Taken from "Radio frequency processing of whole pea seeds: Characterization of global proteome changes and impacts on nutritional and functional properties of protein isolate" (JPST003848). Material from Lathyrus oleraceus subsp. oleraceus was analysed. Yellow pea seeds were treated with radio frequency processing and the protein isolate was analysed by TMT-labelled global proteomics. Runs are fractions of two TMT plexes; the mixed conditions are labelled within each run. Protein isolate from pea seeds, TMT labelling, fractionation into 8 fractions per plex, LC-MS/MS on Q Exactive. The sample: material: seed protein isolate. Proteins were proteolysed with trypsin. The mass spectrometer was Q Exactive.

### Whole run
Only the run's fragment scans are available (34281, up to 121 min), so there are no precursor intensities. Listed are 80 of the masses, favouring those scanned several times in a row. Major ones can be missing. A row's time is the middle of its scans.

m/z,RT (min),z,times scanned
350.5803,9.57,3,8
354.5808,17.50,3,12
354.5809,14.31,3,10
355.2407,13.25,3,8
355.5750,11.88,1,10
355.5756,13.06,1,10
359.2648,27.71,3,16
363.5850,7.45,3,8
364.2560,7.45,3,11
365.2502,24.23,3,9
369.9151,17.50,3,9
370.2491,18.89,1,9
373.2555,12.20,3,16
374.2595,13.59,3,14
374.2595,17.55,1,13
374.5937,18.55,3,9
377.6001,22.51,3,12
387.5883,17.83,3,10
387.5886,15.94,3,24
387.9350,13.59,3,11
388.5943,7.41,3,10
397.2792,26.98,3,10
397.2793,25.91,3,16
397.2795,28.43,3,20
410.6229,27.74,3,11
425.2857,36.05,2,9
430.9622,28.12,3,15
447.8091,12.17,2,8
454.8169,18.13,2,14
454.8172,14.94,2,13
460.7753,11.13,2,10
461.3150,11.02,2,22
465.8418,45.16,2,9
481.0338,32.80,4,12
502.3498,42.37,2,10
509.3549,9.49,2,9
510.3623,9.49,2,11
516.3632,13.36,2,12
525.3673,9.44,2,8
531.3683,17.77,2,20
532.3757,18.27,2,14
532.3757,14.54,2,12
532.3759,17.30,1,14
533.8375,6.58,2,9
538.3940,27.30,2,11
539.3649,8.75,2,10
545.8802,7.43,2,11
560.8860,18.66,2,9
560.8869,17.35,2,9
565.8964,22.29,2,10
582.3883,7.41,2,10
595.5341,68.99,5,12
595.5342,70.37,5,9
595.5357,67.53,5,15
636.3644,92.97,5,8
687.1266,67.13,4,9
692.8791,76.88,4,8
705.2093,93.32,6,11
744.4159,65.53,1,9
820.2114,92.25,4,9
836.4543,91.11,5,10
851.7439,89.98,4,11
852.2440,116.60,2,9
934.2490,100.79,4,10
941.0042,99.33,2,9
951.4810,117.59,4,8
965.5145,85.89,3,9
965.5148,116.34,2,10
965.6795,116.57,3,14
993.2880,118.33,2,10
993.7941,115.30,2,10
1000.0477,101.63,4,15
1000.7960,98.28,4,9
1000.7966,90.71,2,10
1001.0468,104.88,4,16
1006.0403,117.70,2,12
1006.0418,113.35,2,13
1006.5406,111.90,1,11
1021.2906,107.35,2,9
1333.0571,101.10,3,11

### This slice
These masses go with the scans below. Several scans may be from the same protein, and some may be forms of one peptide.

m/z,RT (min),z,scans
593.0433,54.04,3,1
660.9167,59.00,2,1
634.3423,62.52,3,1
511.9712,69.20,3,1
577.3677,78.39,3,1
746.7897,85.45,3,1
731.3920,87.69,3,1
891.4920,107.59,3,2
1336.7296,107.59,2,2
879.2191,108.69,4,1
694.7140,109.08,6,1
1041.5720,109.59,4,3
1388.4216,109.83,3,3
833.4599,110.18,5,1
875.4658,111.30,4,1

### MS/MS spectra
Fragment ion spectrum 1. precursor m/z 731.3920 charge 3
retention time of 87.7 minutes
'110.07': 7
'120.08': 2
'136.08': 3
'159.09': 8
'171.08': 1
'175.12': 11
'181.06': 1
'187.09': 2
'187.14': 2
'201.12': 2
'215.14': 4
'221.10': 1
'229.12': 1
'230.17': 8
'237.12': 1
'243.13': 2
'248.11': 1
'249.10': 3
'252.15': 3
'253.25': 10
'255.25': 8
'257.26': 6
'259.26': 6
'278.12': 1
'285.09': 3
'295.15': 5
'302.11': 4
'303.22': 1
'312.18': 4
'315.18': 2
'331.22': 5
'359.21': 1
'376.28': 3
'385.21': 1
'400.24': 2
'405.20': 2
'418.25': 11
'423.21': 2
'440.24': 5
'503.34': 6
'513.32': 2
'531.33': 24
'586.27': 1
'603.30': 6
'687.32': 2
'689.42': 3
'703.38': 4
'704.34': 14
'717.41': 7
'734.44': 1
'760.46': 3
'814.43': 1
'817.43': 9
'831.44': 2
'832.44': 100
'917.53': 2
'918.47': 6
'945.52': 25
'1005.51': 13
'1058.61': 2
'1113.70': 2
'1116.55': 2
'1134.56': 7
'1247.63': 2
Peptide call: [TMT6plex]-TSLWDLLESTLTYQHR
Match probability: 99%
Source protein: UDP-glucuronate decarboxylase (KIW84_074518, A0A9D4VSL6)
Peak annotations: 110.07 -> H immonium; 136.08 -> Y immonium; 159.09 -> W immonium; 175.12 -> y1; 187.14 -> int(TL-CO); 201.12 -> int(SL); 215.14 -> int(TL); 229.12 -> int(DL); 230.17 -> whole tag; 243.13 -> int(LE); 295.15 -> y2-NH3; 302.11 -> int(WD); 303.22 -> a1; 312.18 -> y2; 331.22 -> b1; 400.24 -> b2-H2O; 418.25 -> b2; 423.21 -> y3-NH3; 440.24 -> y3; 503.34 -> a3; 513.32 -> b3-H2O; 531.33 -> b3; 586.27 -> y4-NH3; 603.30 -> y4; 687.32 -> y5-NH3; 689.42 -> a4; 704.34 -> y5; 717.41 -> b4; 814.43 -> b5-H2O; 817.43 -> y6; 832.44 -> b5; 917.53 -> a6; 918.47 -> y7; 945.52 -> b6; 1005.51 -> y8; 1058.61 -> b7; 1116.55 -> y9-H2O; 1134.56 -> y9; 1247.63 -> y10

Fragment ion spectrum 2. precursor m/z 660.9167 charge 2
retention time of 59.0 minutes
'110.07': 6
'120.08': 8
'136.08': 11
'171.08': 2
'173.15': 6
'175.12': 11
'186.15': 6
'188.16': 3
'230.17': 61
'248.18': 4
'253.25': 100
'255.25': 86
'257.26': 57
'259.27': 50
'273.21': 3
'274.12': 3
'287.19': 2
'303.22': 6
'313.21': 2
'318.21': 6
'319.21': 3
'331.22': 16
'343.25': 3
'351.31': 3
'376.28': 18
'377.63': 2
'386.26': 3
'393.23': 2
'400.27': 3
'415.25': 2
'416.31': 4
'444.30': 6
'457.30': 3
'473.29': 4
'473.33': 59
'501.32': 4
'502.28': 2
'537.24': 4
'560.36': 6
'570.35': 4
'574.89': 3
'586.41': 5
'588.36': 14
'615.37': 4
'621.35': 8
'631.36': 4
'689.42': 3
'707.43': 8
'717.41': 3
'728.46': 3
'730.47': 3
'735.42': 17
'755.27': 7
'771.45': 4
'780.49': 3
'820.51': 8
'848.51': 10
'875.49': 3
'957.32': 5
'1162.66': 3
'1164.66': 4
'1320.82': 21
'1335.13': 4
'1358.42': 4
Peptide call: [TMT6plex]-TIGSFLPK[TMT6plex]
Match probability: 99%
Source protein: UDP-glucuronate decarboxylase (KIW84_074518, A0A9D4VSL6)
Peak annotations: 120.08 -> F immonium; 230.17 -> whole tag; 303.22 -> a1; 331.22 -> b1; 376.28 -> y1; 416.31 -> a2; 444.30 -> b2; 473.33 -> y2; 501.32 -> b3; 560.36 -> a4; 570.35 -> b4-H2O; 586.41 -> y3; 588.36 -> b4; 707.43 -> a5; 717.41 -> b5-H2O; 735.42 -> b5; 820.51 -> y5; 848.51 -> b6

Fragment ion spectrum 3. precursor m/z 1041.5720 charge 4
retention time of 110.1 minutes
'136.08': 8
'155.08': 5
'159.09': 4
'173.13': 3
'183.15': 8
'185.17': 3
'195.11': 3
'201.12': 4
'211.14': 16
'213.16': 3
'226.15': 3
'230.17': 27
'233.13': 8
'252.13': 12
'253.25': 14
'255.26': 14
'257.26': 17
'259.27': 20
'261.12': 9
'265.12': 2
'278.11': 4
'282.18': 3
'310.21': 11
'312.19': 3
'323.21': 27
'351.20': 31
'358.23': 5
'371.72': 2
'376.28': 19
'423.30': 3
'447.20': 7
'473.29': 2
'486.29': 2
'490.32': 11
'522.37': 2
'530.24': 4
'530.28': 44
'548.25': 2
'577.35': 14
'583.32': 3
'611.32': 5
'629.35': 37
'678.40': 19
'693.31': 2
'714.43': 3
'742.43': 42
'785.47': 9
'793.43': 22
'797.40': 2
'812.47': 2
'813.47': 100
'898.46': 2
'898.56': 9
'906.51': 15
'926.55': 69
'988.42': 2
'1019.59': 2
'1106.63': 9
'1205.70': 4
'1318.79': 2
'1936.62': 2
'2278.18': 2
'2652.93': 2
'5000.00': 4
Peptide call: [TMT6plex]-QGDVIAIPPGVPYWTYNYGNTPLVIVSLLDTSNK[TMT6plex]
Match probability: 40%
Peak annotations: 136.08 -> Y immonium; 159.09 -> W immonium; 183.15 -> int(IP-CO); 185.17 -> int(VI-CO); 195.11 -> int(PP); 201.12 -> int(SL); 211.14 -> int(IP); 213.16 -> int(VI); 230.17 -> whole tag; 233.13 -> int(PY-CO); 252.13 -> int(PPG); 261.12 -> int(PY); 265.12 -> int(TY); 278.11 -> int(YN); 282.18 -> int(AIP); 310.21 -> int(PLV); 312.19 -> int(TPL); 351.20 -> int(PPGV); 358.23 -> b1; 376.28 -> y1; 423.30 -> int(PLVI); 447.20 -> int(PYW); 473.29 -> y2-NH3; 490.32 -> y2; 522.37 -> int(PLVIV); 530.28 -> b3; 548.25 -> int(PYWT); 577.35 -> y3; 611.32 -> int(PPGVPY); 629.35 -> b4; 678.40 -> y4; 714.43 -> a5; 742.43 -> b5; 785.47 -> a6; 793.43 -> y5; 813.47 -> b6; 898.56 -> a7; 906.51 -> y6; 926.55 -> b7; 1019.59 -> y7; 1106.63 -> y8; 1205.70 -> y9; 1318.79 -> y10

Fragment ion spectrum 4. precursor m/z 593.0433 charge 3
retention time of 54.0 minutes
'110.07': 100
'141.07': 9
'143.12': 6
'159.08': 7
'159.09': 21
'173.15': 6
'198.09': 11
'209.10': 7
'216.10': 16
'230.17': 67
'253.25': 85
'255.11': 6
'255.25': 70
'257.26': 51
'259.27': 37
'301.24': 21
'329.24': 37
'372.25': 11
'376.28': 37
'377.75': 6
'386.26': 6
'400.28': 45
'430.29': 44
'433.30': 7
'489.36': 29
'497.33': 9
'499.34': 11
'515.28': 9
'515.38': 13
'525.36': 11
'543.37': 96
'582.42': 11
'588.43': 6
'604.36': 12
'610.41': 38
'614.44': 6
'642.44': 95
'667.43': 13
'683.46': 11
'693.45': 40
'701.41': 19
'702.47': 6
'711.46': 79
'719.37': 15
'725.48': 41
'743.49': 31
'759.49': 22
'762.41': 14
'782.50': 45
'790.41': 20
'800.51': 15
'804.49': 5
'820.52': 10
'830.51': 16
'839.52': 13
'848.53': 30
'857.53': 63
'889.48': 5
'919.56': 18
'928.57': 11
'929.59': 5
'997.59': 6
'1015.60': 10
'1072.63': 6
Peptide call: [TMT6plex]-VAPLTHAVGNVLK[TMT6plex]
Match probability: 99%
Source protein: Triose phosphate/phosphate translocator, chloroplastic (P21727)
Peak annotations: 110.07 -> H immonium; 230.17 -> whole tag; 301.24 -> a1; 329.24 -> b1; 376.28 -> y1; 400.28 -> b2; 489.36 -> y2; 497.33 -> b3; 582.42 -> a4; 588.43 -> y3; 610.41 -> b4; 683.46 -> a5; 693.45 -> b5-H2O; 702.47 -> y4; 711.46 -> b5; 759.49 -> y5; 830.51 -> b6-H2O; 919.56 -> b7

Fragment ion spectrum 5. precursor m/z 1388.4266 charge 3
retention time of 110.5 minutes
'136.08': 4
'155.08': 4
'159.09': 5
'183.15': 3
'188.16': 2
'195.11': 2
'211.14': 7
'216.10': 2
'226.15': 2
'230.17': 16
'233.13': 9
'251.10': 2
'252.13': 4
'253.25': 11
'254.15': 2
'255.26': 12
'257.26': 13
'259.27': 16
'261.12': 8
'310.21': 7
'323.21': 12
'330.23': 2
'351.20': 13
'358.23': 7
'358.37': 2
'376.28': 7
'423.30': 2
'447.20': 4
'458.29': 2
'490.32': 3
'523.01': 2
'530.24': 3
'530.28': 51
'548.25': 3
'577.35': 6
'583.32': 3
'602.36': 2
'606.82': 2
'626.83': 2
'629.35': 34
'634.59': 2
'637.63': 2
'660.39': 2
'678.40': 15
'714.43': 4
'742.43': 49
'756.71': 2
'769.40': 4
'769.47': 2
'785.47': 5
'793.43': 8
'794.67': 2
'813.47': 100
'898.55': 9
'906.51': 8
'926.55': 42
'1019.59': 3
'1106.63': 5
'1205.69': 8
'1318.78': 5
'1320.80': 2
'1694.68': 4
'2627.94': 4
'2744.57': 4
Peptide call: [TMT6plex]-QGDVIAIPPGVPYWTYNYGNTPLVIVSLLDTSNK[TMT6plex]
Match probability: 40%
Peak annotations: 136.08 -> Y immonium; 159.09 -> W immonium; 183.15 -> int(IP-CO); 195.11 -> int(PP); 211.14 -> int(IP); 216.10 -> int(NT); 230.17 -> whole tag; 233.13 -> int(PY-CO); 252.13 -> int(PPG); 254.15 -> int(PGV); 261.12 -> int(PY); 310.21 -> int(PLV); 330.23 -> a1; 351.20 -> int(PPGV); 358.23 -> b1; 376.28 -> y1; 423.30 -> int(PLVI); 447.20 -> int(PYW); 490.32 -> y2; 530.28 -> b3; 548.25 -> int(PYWT); 577.35 -> y3; 629.35 -> b4; 660.39 -> y4-H2O; 678.40 -> y4; 714.43 -> a5; 742.43 -> b5; 785.47 -> a6; 793.43 -> y5; 813.47 -> b6; 898.55 -> a7; 906.51 -> y6; 926.55 -> b7; 1019.59 -> y7; 1106.63 -> y8; 1205.69 -> y9; 1318.78 -> y10

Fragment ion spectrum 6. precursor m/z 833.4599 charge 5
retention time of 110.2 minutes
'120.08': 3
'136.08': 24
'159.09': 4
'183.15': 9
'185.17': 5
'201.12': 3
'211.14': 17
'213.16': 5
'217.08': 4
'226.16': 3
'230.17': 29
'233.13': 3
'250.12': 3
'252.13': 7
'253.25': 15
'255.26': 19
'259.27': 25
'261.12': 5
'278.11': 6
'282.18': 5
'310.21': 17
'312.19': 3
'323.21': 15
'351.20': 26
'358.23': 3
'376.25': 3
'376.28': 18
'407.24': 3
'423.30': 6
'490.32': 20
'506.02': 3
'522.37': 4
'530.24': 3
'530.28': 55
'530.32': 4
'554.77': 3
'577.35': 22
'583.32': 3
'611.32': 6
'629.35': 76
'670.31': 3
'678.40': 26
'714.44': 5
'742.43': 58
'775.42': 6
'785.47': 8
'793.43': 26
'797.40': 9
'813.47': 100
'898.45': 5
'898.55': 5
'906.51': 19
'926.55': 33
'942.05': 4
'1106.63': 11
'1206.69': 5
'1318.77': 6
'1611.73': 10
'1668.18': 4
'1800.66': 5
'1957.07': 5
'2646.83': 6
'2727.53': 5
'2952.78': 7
Peptide call: [TMT6plex]-QGDVIAIPPGVPYWTYNYGNTPLVIVSLLDTSNK[TMT6plex]
Match probability: 40%
Peak annotations: 136.08 -> Y immonium; 159.09 -> W immonium; 183.15 -> int(IP-CO); 185.17 -> int(VI-CO); 201.12 -> int(SL); 211.14 -> int(IP); 213.16 -> int(VI); 217.08 -> int(DT); 230.17 -> whole tag; 233.13 -> int(PY-CO); 250.12 -> int(YN-CO); 252.13 -> int(PPG); 261.12 -> int(PY); 278.11 -> int(YN); 282.18 -> int(AIP); 310.21 -> int(PLV); 312.19 -> int(TPL); 351.20 -> int(PPGV); 358.23 -> b1; 376.28 -> y1; 423.30 -> int(PLVI); 490.32 -> y2; 522.37 -> int(PLVIV); 530.28 -> b3; 577.35 -> y3; 611.32 -> int(PPGVPY); 629.35 -> b4; 678.40 -> y4; 714.44 -> a5; 742.43 -> b5; 775.42 -> y5-H2O; 785.47 -> a6; 793.43 -> y5; 813.47 -> b6; 906.51 -> y6; 926.55 -> b7; 1106.63 -> y8; 1318.77 -> y10

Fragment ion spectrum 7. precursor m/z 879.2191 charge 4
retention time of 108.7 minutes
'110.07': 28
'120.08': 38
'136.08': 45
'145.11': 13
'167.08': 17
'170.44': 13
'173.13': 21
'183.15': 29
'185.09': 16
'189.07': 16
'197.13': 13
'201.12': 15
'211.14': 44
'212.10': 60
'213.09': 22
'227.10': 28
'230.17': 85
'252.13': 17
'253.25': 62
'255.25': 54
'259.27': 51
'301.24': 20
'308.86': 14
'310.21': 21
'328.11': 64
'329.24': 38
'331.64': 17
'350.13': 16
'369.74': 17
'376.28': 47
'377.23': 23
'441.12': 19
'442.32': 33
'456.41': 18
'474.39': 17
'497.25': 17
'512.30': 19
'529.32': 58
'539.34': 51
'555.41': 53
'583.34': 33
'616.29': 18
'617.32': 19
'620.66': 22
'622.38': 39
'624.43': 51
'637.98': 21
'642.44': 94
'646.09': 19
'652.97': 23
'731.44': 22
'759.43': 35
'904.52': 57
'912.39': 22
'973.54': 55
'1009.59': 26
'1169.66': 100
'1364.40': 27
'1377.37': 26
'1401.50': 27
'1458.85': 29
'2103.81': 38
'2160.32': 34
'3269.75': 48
Peptide call: [+229.1629]-VLLSIC[+45.9877]SLLTDPNPDDPLVPEIAHM[+15.9949]YK[+229.1629]
Match probability: 90%
Source protein: Ubiquitin-conjugating enzyme E2 28 (KIW84_054218, A0A9D5AI16)
Peak annotations: 110.07 -> H immonium; 136.08 -> Y immonium; 230.17 -> whole tag; 301.24 -> a1; 310.21 -> int(PLV); 328.11 -> int(PDD); 329.24 -> b1; 376.28 -> y1; 442.32 -> b2; 539.34 -> y2; 555.41 -> b3; 617.32 -> y8++; 622.38 -> y3-CH4SO; 624.43 -> b4-H2O; 642.44 -> b4; 759.43 -> y4-CH4SO; 904.52 -> b6; 973.54 -> b7-H2O; 1169.66 -> y8-CH4SO

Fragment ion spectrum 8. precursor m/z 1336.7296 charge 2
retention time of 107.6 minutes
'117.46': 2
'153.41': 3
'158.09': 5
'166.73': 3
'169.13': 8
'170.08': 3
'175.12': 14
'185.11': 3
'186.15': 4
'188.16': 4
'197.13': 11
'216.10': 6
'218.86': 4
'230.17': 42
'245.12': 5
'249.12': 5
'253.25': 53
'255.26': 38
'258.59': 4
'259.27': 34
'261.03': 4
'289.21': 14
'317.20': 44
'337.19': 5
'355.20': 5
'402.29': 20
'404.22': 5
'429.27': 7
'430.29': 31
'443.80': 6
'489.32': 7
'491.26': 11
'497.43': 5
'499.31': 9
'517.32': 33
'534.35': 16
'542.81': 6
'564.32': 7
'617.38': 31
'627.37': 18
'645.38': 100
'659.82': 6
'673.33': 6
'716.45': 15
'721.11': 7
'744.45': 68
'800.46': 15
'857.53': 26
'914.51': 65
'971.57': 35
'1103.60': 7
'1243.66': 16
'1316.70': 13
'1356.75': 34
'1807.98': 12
Peptide call: [TMT6plex]-SLSQVLNMVDLLTDNPVLSAASR
Match probability: 99%
Source protein: Heat shock 22 kDa protein, mitochondrial (HSP22, P46254)
Peak annotations: 158.09 -> y1-NH3; 169.13 -> int(PV-CO); 175.12 -> y1; 197.13 -> int(PV); 216.10 -> int(SQ); 230.17 -> whole tag; 245.12 -> y2-NH3; 289.21 -> a1; 317.20 -> b1; 402.29 -> a2; 404.22 -> y4; 430.29 -> b2; 489.32 -> a3; 491.26 -> y5; 499.31 -> b3-H2O; 517.32 -> b3; 617.38 -> a4; 627.37 -> b4-H2O; 645.38 -> b4; 716.45 -> a5; 744.45 -> b5; 800.46 -> y8; 857.53 -> b6; 914.51 -> y9; 971.57 -> b7; 1243.66 -> y12; 1316.70 -> b10; 1356.75 -> y13

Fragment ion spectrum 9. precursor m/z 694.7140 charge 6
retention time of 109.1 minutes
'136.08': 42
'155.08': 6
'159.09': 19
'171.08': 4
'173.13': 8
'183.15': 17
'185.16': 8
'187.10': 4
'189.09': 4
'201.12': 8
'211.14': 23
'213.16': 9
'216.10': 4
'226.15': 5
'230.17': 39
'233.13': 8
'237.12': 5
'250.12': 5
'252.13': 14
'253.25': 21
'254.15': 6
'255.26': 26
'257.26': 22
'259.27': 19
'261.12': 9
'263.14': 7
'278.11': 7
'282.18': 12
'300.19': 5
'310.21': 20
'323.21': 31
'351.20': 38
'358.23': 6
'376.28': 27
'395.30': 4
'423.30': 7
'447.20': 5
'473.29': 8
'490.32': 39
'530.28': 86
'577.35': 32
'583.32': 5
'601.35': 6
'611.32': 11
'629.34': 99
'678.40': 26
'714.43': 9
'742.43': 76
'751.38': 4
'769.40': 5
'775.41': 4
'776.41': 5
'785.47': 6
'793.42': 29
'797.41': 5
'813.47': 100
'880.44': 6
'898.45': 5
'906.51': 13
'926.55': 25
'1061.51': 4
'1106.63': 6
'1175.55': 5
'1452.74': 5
Peptide call: [TMT6plex]-QGDVIAIPPGVPYWTYNYGNTPLVIVSLLDTSNK[TMT6plex]
Match probability: 40%
Peak annotations: 136.08 -> Y immonium; 155.08 -> int(PG); 159.09 -> W immonium; 171.08 -> int(TS-H2O); 173.13 -> int(SL-CO); 183.15 -> int(IP-CO); 185.16 -> int(VI-CO); 189.09 -> int(TS); 201.12 -> int(SL); 211.14 -> int(IP); 213.16 -> int(VI); 216.10 -> int(NT); 230.17 -> whole tag; 233.13 -> int(PY-CO); 250.12 -> int(YN-CO); 252.13 -> int(PPG); 254.15 -> int(PGV); 261.12 -> int(PY); 278.11 -> int(YN); 282.18 -> int(AIP); 300.19 -> int(IVS); 310.21 -> int(PLV); 351.20 -> int(PPGV); 358.23 -> b1; 376.28 -> y1; 423.30 -> int(PLVI); 447.20 -> int(PYW); 473.29 -> y2-NH3; 490.32 -> y2; 530.28 -> b3; 577.35 -> y3; 601.35 -> a4; 611.32 -> int(PPGVPY); 629.34 -> b4; 678.40 -> y4; 714.43 -> a5; 742.43 -> b5; 775.41 -> y5-H2O; 785.47 -> a6; 793.42 -> y5; 813.47 -> b6; 906.51 -> y6; 926.55 -> b7; 1106.63 -> y8

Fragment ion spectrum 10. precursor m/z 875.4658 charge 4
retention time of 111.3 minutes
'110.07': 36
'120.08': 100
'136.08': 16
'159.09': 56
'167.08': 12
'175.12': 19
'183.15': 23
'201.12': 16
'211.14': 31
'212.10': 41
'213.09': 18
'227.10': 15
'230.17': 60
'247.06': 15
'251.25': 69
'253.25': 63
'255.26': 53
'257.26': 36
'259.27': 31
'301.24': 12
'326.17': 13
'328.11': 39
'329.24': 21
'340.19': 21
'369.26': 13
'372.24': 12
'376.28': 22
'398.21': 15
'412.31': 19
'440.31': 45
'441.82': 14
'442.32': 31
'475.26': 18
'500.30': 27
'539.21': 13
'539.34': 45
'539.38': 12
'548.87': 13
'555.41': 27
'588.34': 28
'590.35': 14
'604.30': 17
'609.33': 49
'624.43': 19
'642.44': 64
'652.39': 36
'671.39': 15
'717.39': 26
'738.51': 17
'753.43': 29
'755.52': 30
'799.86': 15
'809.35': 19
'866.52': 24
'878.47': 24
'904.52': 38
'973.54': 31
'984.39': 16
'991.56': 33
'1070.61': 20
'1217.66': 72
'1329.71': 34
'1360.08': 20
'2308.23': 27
Peptide call: [+229.1629]-VLLSIC[+45.9877]SLLTDPN[+0.9840]PDDPLVPEIAHMYK[+229.1629]
Match probability: 50%
Not ruled out: [+229.1629]-VLLSIC[+45.9877]SLLTDPNPDDPLVPEIAHMYK[+229.1629] at M+1 (prob. 40%)
The 1 Da shift has two readings: isotope or deamidation.
Source protein: Ubiquitin-conjugating enzyme E2 28 (KIW84_054218, A0A9D5AI16)
Peak annotations under the best match: 110.07 -> H immonium; 136.08 -> Y immonium; 230.17 -> whole tag; 301.24 -> a1; 326.17 -> int(DPL); 328.11 -> int(DPN[+0.9840]); 329.24 -> b1; 340.19 -> int(PEI); 376.28 -> y1; 442.32 -> b2; 539.34 -> y2; 555.41 -> b3; 609.33 -> y8++; 624.43 -> b4-H2O; 642.44 -> b4; 755.52 -> b5; 878.47 -> y5; 904.52 -> b6; 973.54 -> b7-H2O; 991.56 -> b7; 1217.66 -> y8

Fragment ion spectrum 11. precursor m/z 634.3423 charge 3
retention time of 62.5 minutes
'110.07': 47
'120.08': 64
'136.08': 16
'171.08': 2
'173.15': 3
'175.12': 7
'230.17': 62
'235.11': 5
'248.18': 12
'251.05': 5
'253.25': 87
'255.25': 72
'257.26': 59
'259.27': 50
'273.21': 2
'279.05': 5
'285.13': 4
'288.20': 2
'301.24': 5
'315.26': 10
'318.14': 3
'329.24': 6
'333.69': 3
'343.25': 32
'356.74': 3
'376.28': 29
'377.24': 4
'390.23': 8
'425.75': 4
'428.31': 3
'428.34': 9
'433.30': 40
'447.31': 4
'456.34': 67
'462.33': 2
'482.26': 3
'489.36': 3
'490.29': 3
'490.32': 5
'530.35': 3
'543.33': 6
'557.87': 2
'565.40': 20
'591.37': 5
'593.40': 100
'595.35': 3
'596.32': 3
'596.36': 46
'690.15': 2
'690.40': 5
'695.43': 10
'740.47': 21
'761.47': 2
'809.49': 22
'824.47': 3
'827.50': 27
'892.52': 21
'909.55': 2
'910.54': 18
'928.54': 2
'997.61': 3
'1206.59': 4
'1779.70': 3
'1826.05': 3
Peptide call: [+229.1629]-LIHFSTC[+45.9877]EVYGK[+229.1629]
Match probability: 90%
Source protein: UDP-glucuronate decarboxylase (KIW84_074518, A0A9D4VSL6)
Peak annotations: 110.07 -> H immonium; 120.08 -> F immonium; 136.08 -> Y immonium; 230.17 -> whole tag; 235.11 -> int(FS); 251.05 -> int(TC[+45.9877]); 279.05 -> int(C[+45.9877]E); 285.13 -> int(HF); 315.26 -> a1; 343.25 -> b1; 376.28 -> y1; 428.34 -> a2; 433.30 -> y2; 456.34 -> b2; 565.40 -> a3; 593.40 -> b3; 596.36 -> y3; 695.43 -> y4; 740.47 -> b4; 809.49 -> b5-H2O; 824.47 -> y5; 827.50 -> b5; 928.54 -> b6; 1206.59 -> b8

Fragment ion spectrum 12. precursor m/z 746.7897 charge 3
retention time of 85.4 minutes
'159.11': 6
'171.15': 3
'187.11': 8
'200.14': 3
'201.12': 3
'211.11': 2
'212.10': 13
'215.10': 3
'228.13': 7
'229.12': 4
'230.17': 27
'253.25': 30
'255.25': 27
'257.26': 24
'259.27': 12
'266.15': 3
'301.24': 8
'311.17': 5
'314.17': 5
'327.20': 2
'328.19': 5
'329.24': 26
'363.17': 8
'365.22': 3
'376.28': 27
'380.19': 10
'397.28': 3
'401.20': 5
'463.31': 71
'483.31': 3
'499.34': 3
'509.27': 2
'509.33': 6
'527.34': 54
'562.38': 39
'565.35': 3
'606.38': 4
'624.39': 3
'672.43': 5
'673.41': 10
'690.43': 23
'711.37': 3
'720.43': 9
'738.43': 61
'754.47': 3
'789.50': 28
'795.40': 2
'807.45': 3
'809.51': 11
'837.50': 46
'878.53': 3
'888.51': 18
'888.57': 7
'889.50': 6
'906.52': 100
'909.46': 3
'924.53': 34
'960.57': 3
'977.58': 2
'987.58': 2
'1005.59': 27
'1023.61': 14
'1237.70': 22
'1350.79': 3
Peptide call: [TMT6plex]-VPTPNVSVVDLVVQVSK[TMT6plex]
Match probability: 99%
Source protein: Glyceraldehyde-3-phosphate dehydrogenase A, chloroplastic (GAPA, P12858)
Peak annotations: 159.11 -> int(VS-CO); 187.11 -> int(VS); 200.14 -> int(VQ-CO); 201.12 -> int(DL-CO); 212.10 -> int(PN); 215.10 -> int(VD); 228.13 -> int(VQ); 229.12 -> int(DL); 230.17 -> whole tag; 301.24 -> a1; 311.17 -> int(PNV); 314.17 -> int(VVD); 327.20 -> int(VVQ); 328.19 -> int(VDL); 329.24 -> b1; 376.28 -> y1; 401.20 -> int(SVVD); 463.31 -> y2; 499.34 -> a3; 509.27 -> int(PTPNV); 509.33 -> b3-H2O; 527.34 -> b3; 562.38 -> y3; 606.38 -> b4-H2O; 624.39 -> b4; 672.43 -> y4-H2O; 673.41 -> y4-NH3; 690.43 -> y4; 720.43 -> b5-H2O; 738.43 -> b5; 789.50 -> y5; 809.51 -> a6; 837.50 -> b6; 888.57 -> y6; 906.52 -> b7-H2O; 924.53 -> b7; 1005.59 -> b8-H2O; 1023.61 -> b8; 1237.70 -> b10; 1350.79 -> b11

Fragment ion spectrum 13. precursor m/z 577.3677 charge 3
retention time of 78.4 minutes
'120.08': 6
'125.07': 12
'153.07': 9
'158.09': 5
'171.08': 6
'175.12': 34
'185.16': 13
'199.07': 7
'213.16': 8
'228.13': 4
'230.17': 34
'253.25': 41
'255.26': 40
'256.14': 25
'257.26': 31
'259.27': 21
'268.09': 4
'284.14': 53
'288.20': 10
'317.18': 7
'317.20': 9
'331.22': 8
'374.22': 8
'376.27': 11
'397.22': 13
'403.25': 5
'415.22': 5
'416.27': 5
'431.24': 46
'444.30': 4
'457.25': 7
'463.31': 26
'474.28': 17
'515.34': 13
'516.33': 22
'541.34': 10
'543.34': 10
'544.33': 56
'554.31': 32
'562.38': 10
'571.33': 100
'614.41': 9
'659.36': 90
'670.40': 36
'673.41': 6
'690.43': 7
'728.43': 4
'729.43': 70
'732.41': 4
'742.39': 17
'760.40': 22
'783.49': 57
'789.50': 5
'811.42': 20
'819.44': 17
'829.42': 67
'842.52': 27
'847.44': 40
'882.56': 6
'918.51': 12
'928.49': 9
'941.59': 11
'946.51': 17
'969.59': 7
Against scan 12, this peptide measures about 508.27 Da lighter. The peaks in common include that scan's y1, y2, y3, y4 and y5. Shifted by that mass: scan 12's b7 to 416.27 (b2 here), b8 to 515.34 (b3 here), b10 to 729.43 (b5 here), b11 to 842.52 (b6 here).
Peptide call: [TMT6plex]-VSVVDLVVQVSK[TMT6plex]
Match probability: 90%
Source protein: Glyceraldehyde-3-phosphate dehydrogenase A, chloroplastic (GAPA, P12858)
Peak annotations: 230.17 -> whole tag; 376.27 -> y1; 416.27 -> b2; 463.31 -> y2; 515.34 -> b3; 562.38 -> y3; 614.41 -> b4; 673.41 -> y4-NH3; 690.43 -> y4; 729.43 -> b5; 789.50 -> y5; 842.52 -> b6; 941.59 -> b7

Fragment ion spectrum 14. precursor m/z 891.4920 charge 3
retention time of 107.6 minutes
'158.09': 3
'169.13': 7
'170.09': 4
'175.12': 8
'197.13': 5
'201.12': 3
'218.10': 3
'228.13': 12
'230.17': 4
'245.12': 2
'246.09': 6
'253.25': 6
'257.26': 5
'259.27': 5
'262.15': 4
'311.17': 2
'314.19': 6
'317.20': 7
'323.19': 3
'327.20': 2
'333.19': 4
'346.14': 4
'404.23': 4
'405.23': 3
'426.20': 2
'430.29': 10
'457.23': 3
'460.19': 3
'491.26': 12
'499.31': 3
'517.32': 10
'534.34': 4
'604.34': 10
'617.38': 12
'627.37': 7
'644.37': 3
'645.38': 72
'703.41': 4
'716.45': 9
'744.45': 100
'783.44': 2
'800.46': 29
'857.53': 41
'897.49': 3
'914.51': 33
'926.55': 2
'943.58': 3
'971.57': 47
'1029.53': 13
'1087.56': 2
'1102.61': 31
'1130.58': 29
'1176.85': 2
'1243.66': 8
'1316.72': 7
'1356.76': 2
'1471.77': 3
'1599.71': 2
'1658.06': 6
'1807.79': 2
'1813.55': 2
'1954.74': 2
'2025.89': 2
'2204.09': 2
The same neutral mass as scan 8, at another charge and at about the same time. The peaks in common include scan 8's b7, b10, y1, y4, y5, y8, y9 and y12.
Peptide call: [TMT6plex]-SLSQVLNMVDLLTDNPVLSAASR
Match probability: 99%
Source protein: Heat shock 22 kDa protein, mitochondrial (HSP22, P46254)
Peak annotations: 158.09 -> y1-NH3; 169.13 -> int(PV-CO); 175.12 -> y1; 197.13 -> int(PV); 201.12 -> int(LS); 218.10 -> int(NM-CO); 228.13 -> int(QV); 230.17 -> whole tag; 245.12 -> y2-NH3; 246.09 -> int(NM); 262.15 -> y2; 311.17 -> int(NPV); 317.20 -> b1; 327.20 -> int(VLN); 333.19 -> y3; 346.14 -> int(MVD); 404.23 -> y4; 426.20 -> int(DNPV); 430.29 -> b2; 460.19 -> int(NMVD); 491.26 -> y5; 499.31 -> b3-H2O; 517.32 -> b3; 604.34 -> y6; 617.38 -> a4; 627.37 -> b4-H2O; 645.38 -> b4; 703.41 -> y7; 716.45 -> a5; 744.45 -> b5; 783.44 -> y8-NH3; 800.46 -> y8; 857.53 -> b6; 897.49 -> y9-NH3; 914.51 -> y9; 943.58 -> a7; 971.57 -> b7; 1029.53 -> y10; 1102.61 -> b8; 1130.58 -> y11; 1243.66 -> y12; 1316.72 -> b10; 1471.77 -> y14

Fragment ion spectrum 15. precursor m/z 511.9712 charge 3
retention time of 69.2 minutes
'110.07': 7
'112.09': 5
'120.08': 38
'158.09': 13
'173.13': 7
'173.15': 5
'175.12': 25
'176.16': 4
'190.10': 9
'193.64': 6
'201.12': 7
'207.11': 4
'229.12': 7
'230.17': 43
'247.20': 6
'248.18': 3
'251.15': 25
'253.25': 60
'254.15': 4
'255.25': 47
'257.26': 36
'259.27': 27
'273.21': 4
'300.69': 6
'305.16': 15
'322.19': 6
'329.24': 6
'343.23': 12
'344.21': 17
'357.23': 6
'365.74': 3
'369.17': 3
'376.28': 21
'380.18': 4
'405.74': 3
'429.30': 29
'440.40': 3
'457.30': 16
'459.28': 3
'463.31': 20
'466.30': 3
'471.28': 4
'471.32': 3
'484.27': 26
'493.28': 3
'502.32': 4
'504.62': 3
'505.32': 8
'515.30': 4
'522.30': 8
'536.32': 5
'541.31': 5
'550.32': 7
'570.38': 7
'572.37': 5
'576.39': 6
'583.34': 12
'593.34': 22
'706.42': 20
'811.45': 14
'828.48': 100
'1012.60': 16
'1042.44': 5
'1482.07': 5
Peptide call: [TMT6plex]-RDVLDIASIFR
Match probability: 99%
Source protein: ACT domain-containing protein (KIW84_071645, A0A9D4ZTD7)
Peak annotations: 112.09 -> R-NH3 immonium; 120.08 -> F immonium; 158.09 -> y1-NH3; 173.13 -> int(SI-CO); 175.12 -> y1; 193.64 -> b1++; 201.12 -> int(SI); 229.12 -> int(LD); 230.17 -> whole tag; 251.15 -> b2++; 300.69 -> b3++; 305.16 -> y2-NH3; 322.19 -> y2; 357.23 -> b4++; 405.74 -> b5-H2O++; 471.28 -> b6++; 484.27 -> b2-NH3; 522.30 -> y4; 541.31 -> b8-H2O++; 550.32 -> b8++; 572.37 -> a3; 583.34 -> b3-NH3; 593.34 -> y5; 706.42 -> y6; 811.45 -> b5-NH3; 828.48 -> b5; 1012.60 -> b7

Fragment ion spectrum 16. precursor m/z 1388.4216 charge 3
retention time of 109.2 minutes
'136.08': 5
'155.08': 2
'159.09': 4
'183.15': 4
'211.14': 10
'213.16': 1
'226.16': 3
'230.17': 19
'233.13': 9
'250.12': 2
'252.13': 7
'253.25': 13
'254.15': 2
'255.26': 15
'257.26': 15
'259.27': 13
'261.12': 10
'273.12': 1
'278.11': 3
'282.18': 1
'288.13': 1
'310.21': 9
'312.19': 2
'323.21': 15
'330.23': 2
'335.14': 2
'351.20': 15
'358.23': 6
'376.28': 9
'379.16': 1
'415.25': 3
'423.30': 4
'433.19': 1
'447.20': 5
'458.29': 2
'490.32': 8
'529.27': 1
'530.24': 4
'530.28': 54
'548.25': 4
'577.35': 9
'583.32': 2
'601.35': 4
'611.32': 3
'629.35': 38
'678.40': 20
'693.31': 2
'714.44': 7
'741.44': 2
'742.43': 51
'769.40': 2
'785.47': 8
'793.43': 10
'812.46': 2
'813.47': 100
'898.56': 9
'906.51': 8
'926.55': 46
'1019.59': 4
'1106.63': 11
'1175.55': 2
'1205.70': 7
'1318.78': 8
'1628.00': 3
Peptide call: [TMT6plex]-QGDVIAIPPGVPYWTYNYGNTPLVIVSLLDTSNK[TMT6plex]
Match probability: 75%
Peak annotations: 136.08 -> Y immonium; 155.08 -> int(PG); 159.09 -> W immonium; 183.15 -> int(IP-CO); 211.14 -> int(IP); 213.16 -> int(VI); 230.17 -> whole tag; 233.13 -> int(PY-CO); 250.12 -> int(YN-CO); 252.13 -> int(PPG); 254.15 -> int(PGV); 261.12 -> int(PY); 273.12 -> int(GNT); 278.11 -> int(YN); 282.18 -> int(AIP); 288.13 -> int(WT); 310.21 -> int(PLV); 312.19 -> int(TPL); 330.23 -> a1; 335.14 -> int(NYG); 351.20 -> int(PPGV); 358.23 -> b1; 376.28 -> y1; 379.16 -> int(TYN); 415.25 -> b2; 423.30 -> int(PLVI); 447.20 -> int(PYW); 490.32 -> y2; 530.28 -> b3; 548.25 -> int(PYWT); 577.35 -> y3; 601.35 -> a4; 611.32 -> int(PPGVPY); 629.35 -> b4; 678.40 -> y4; 714.44 -> a5; 742.43 -> b5; 785.47 -> a6; 793.43 -> y5; 813.47 -> b6; 898.56 -> a7; 906.51 -> y6; 926.55 -> b7; 1019.59 -> y7; 1106.63 -> y8; 1205.70 -> y9; 1318.78 -> y10; 1628.00 -> y13

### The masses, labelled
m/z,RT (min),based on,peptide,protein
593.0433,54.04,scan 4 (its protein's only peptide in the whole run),[TMT6plex]-VAPLTHAVGNVLK[TMT6plex],"Triose phosphate/phosphate translocator, chloroplastic (P21727) (rests on one peptide)"
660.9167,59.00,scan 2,[TMT6plex]-TIGSFLPK[TMT6plex],UDP-glucuronate decarboxylase (A0A9D4VSL6)
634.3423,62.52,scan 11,[+229.1629]-LIHFSTC[+45.9877]EVYGK[+229.1629],UDP-glucuronate decarboxylase (A0A9D4VSL6)
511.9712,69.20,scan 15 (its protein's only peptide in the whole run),[TMT6plex]-RDVLDIASIFR,ACT domain-containing protein (A0A9D4ZTD7) (rests on one peptide)
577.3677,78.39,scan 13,[TMT6plex]-VSVVDLVVQVSK[TMT6plex],GAPA
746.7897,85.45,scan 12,[TMT6plex]-VPTPNVSVVDLVVQVSK[TMT6plex],GAPA
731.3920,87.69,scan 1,[TMT6plex]-TSLWDLLESTLTYQHR,UDP-glucuronate decarboxylase (A0A9D4VSL6)
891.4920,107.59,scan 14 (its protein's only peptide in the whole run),[TMT6plex]-SLSQVLNMVDLLTDNPVLSAASR,HSP22 (rests on one peptide)
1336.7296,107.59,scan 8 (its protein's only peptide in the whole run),[TMT6plex]-SLSQVLNMVDLLTDNPVLSAASR,HSP22 (rests on one peptide)
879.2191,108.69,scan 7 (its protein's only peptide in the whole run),[+229.1629]-VLLSIC[+45.9877]SLLTDPNPDDPLVPEIAHM[+15.9949]YK[+229.1629],Ubiquitin-conjugating enzyme E2 28 (A0A9D5AI16) (rests on one peptide)
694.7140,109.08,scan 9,[TMT6plex]-QGDVIAIPPGVPYWTYNYGNTPLVIVSLLDTSNK[TMT6plex] (only a guess),-
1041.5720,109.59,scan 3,[TMT6plex]-QGDVIAIPPGVPYWTYNYGNTPLVIVSLLDTSNK[TMT6plex] (only a guess),-
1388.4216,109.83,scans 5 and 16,[TMT6plex]-QGDVIAIPPGVPYWTYNYGNTPLVIVSLLDTSNK[TMT6plex] (uncertain),-
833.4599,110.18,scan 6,[TMT6plex]-QGDVIAIPPGVPYWTYNYGNTPLVIVSLLDTSNK[TMT6plex] (only a guess),-
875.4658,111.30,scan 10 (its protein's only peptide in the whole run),[+229.1629]-VLLSIC[+45.9877]SLLTDPN[+0.9840]PDDPLVPEIAHMYK[+229.1629] (uncertain),Ubiquitin-conjugating enzyme E2 28 (A0A9D5AI16) (rests on one peptide)

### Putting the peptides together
- Scans 1, 2 and 11: 3 peptides of UDP-glucuronate decarboxylase (KIW84_074518, A0A9D4VSL6). These scans cover residues 135-154 and 359-374 of its 390 residues.
- Scans 12 and 13: 2 peptides of Glyceraldehyde-3-phosphate dehydrogenase A, chloroplastic (GAPA, P12858). These scans cover residues 304-320 of its 405 residues.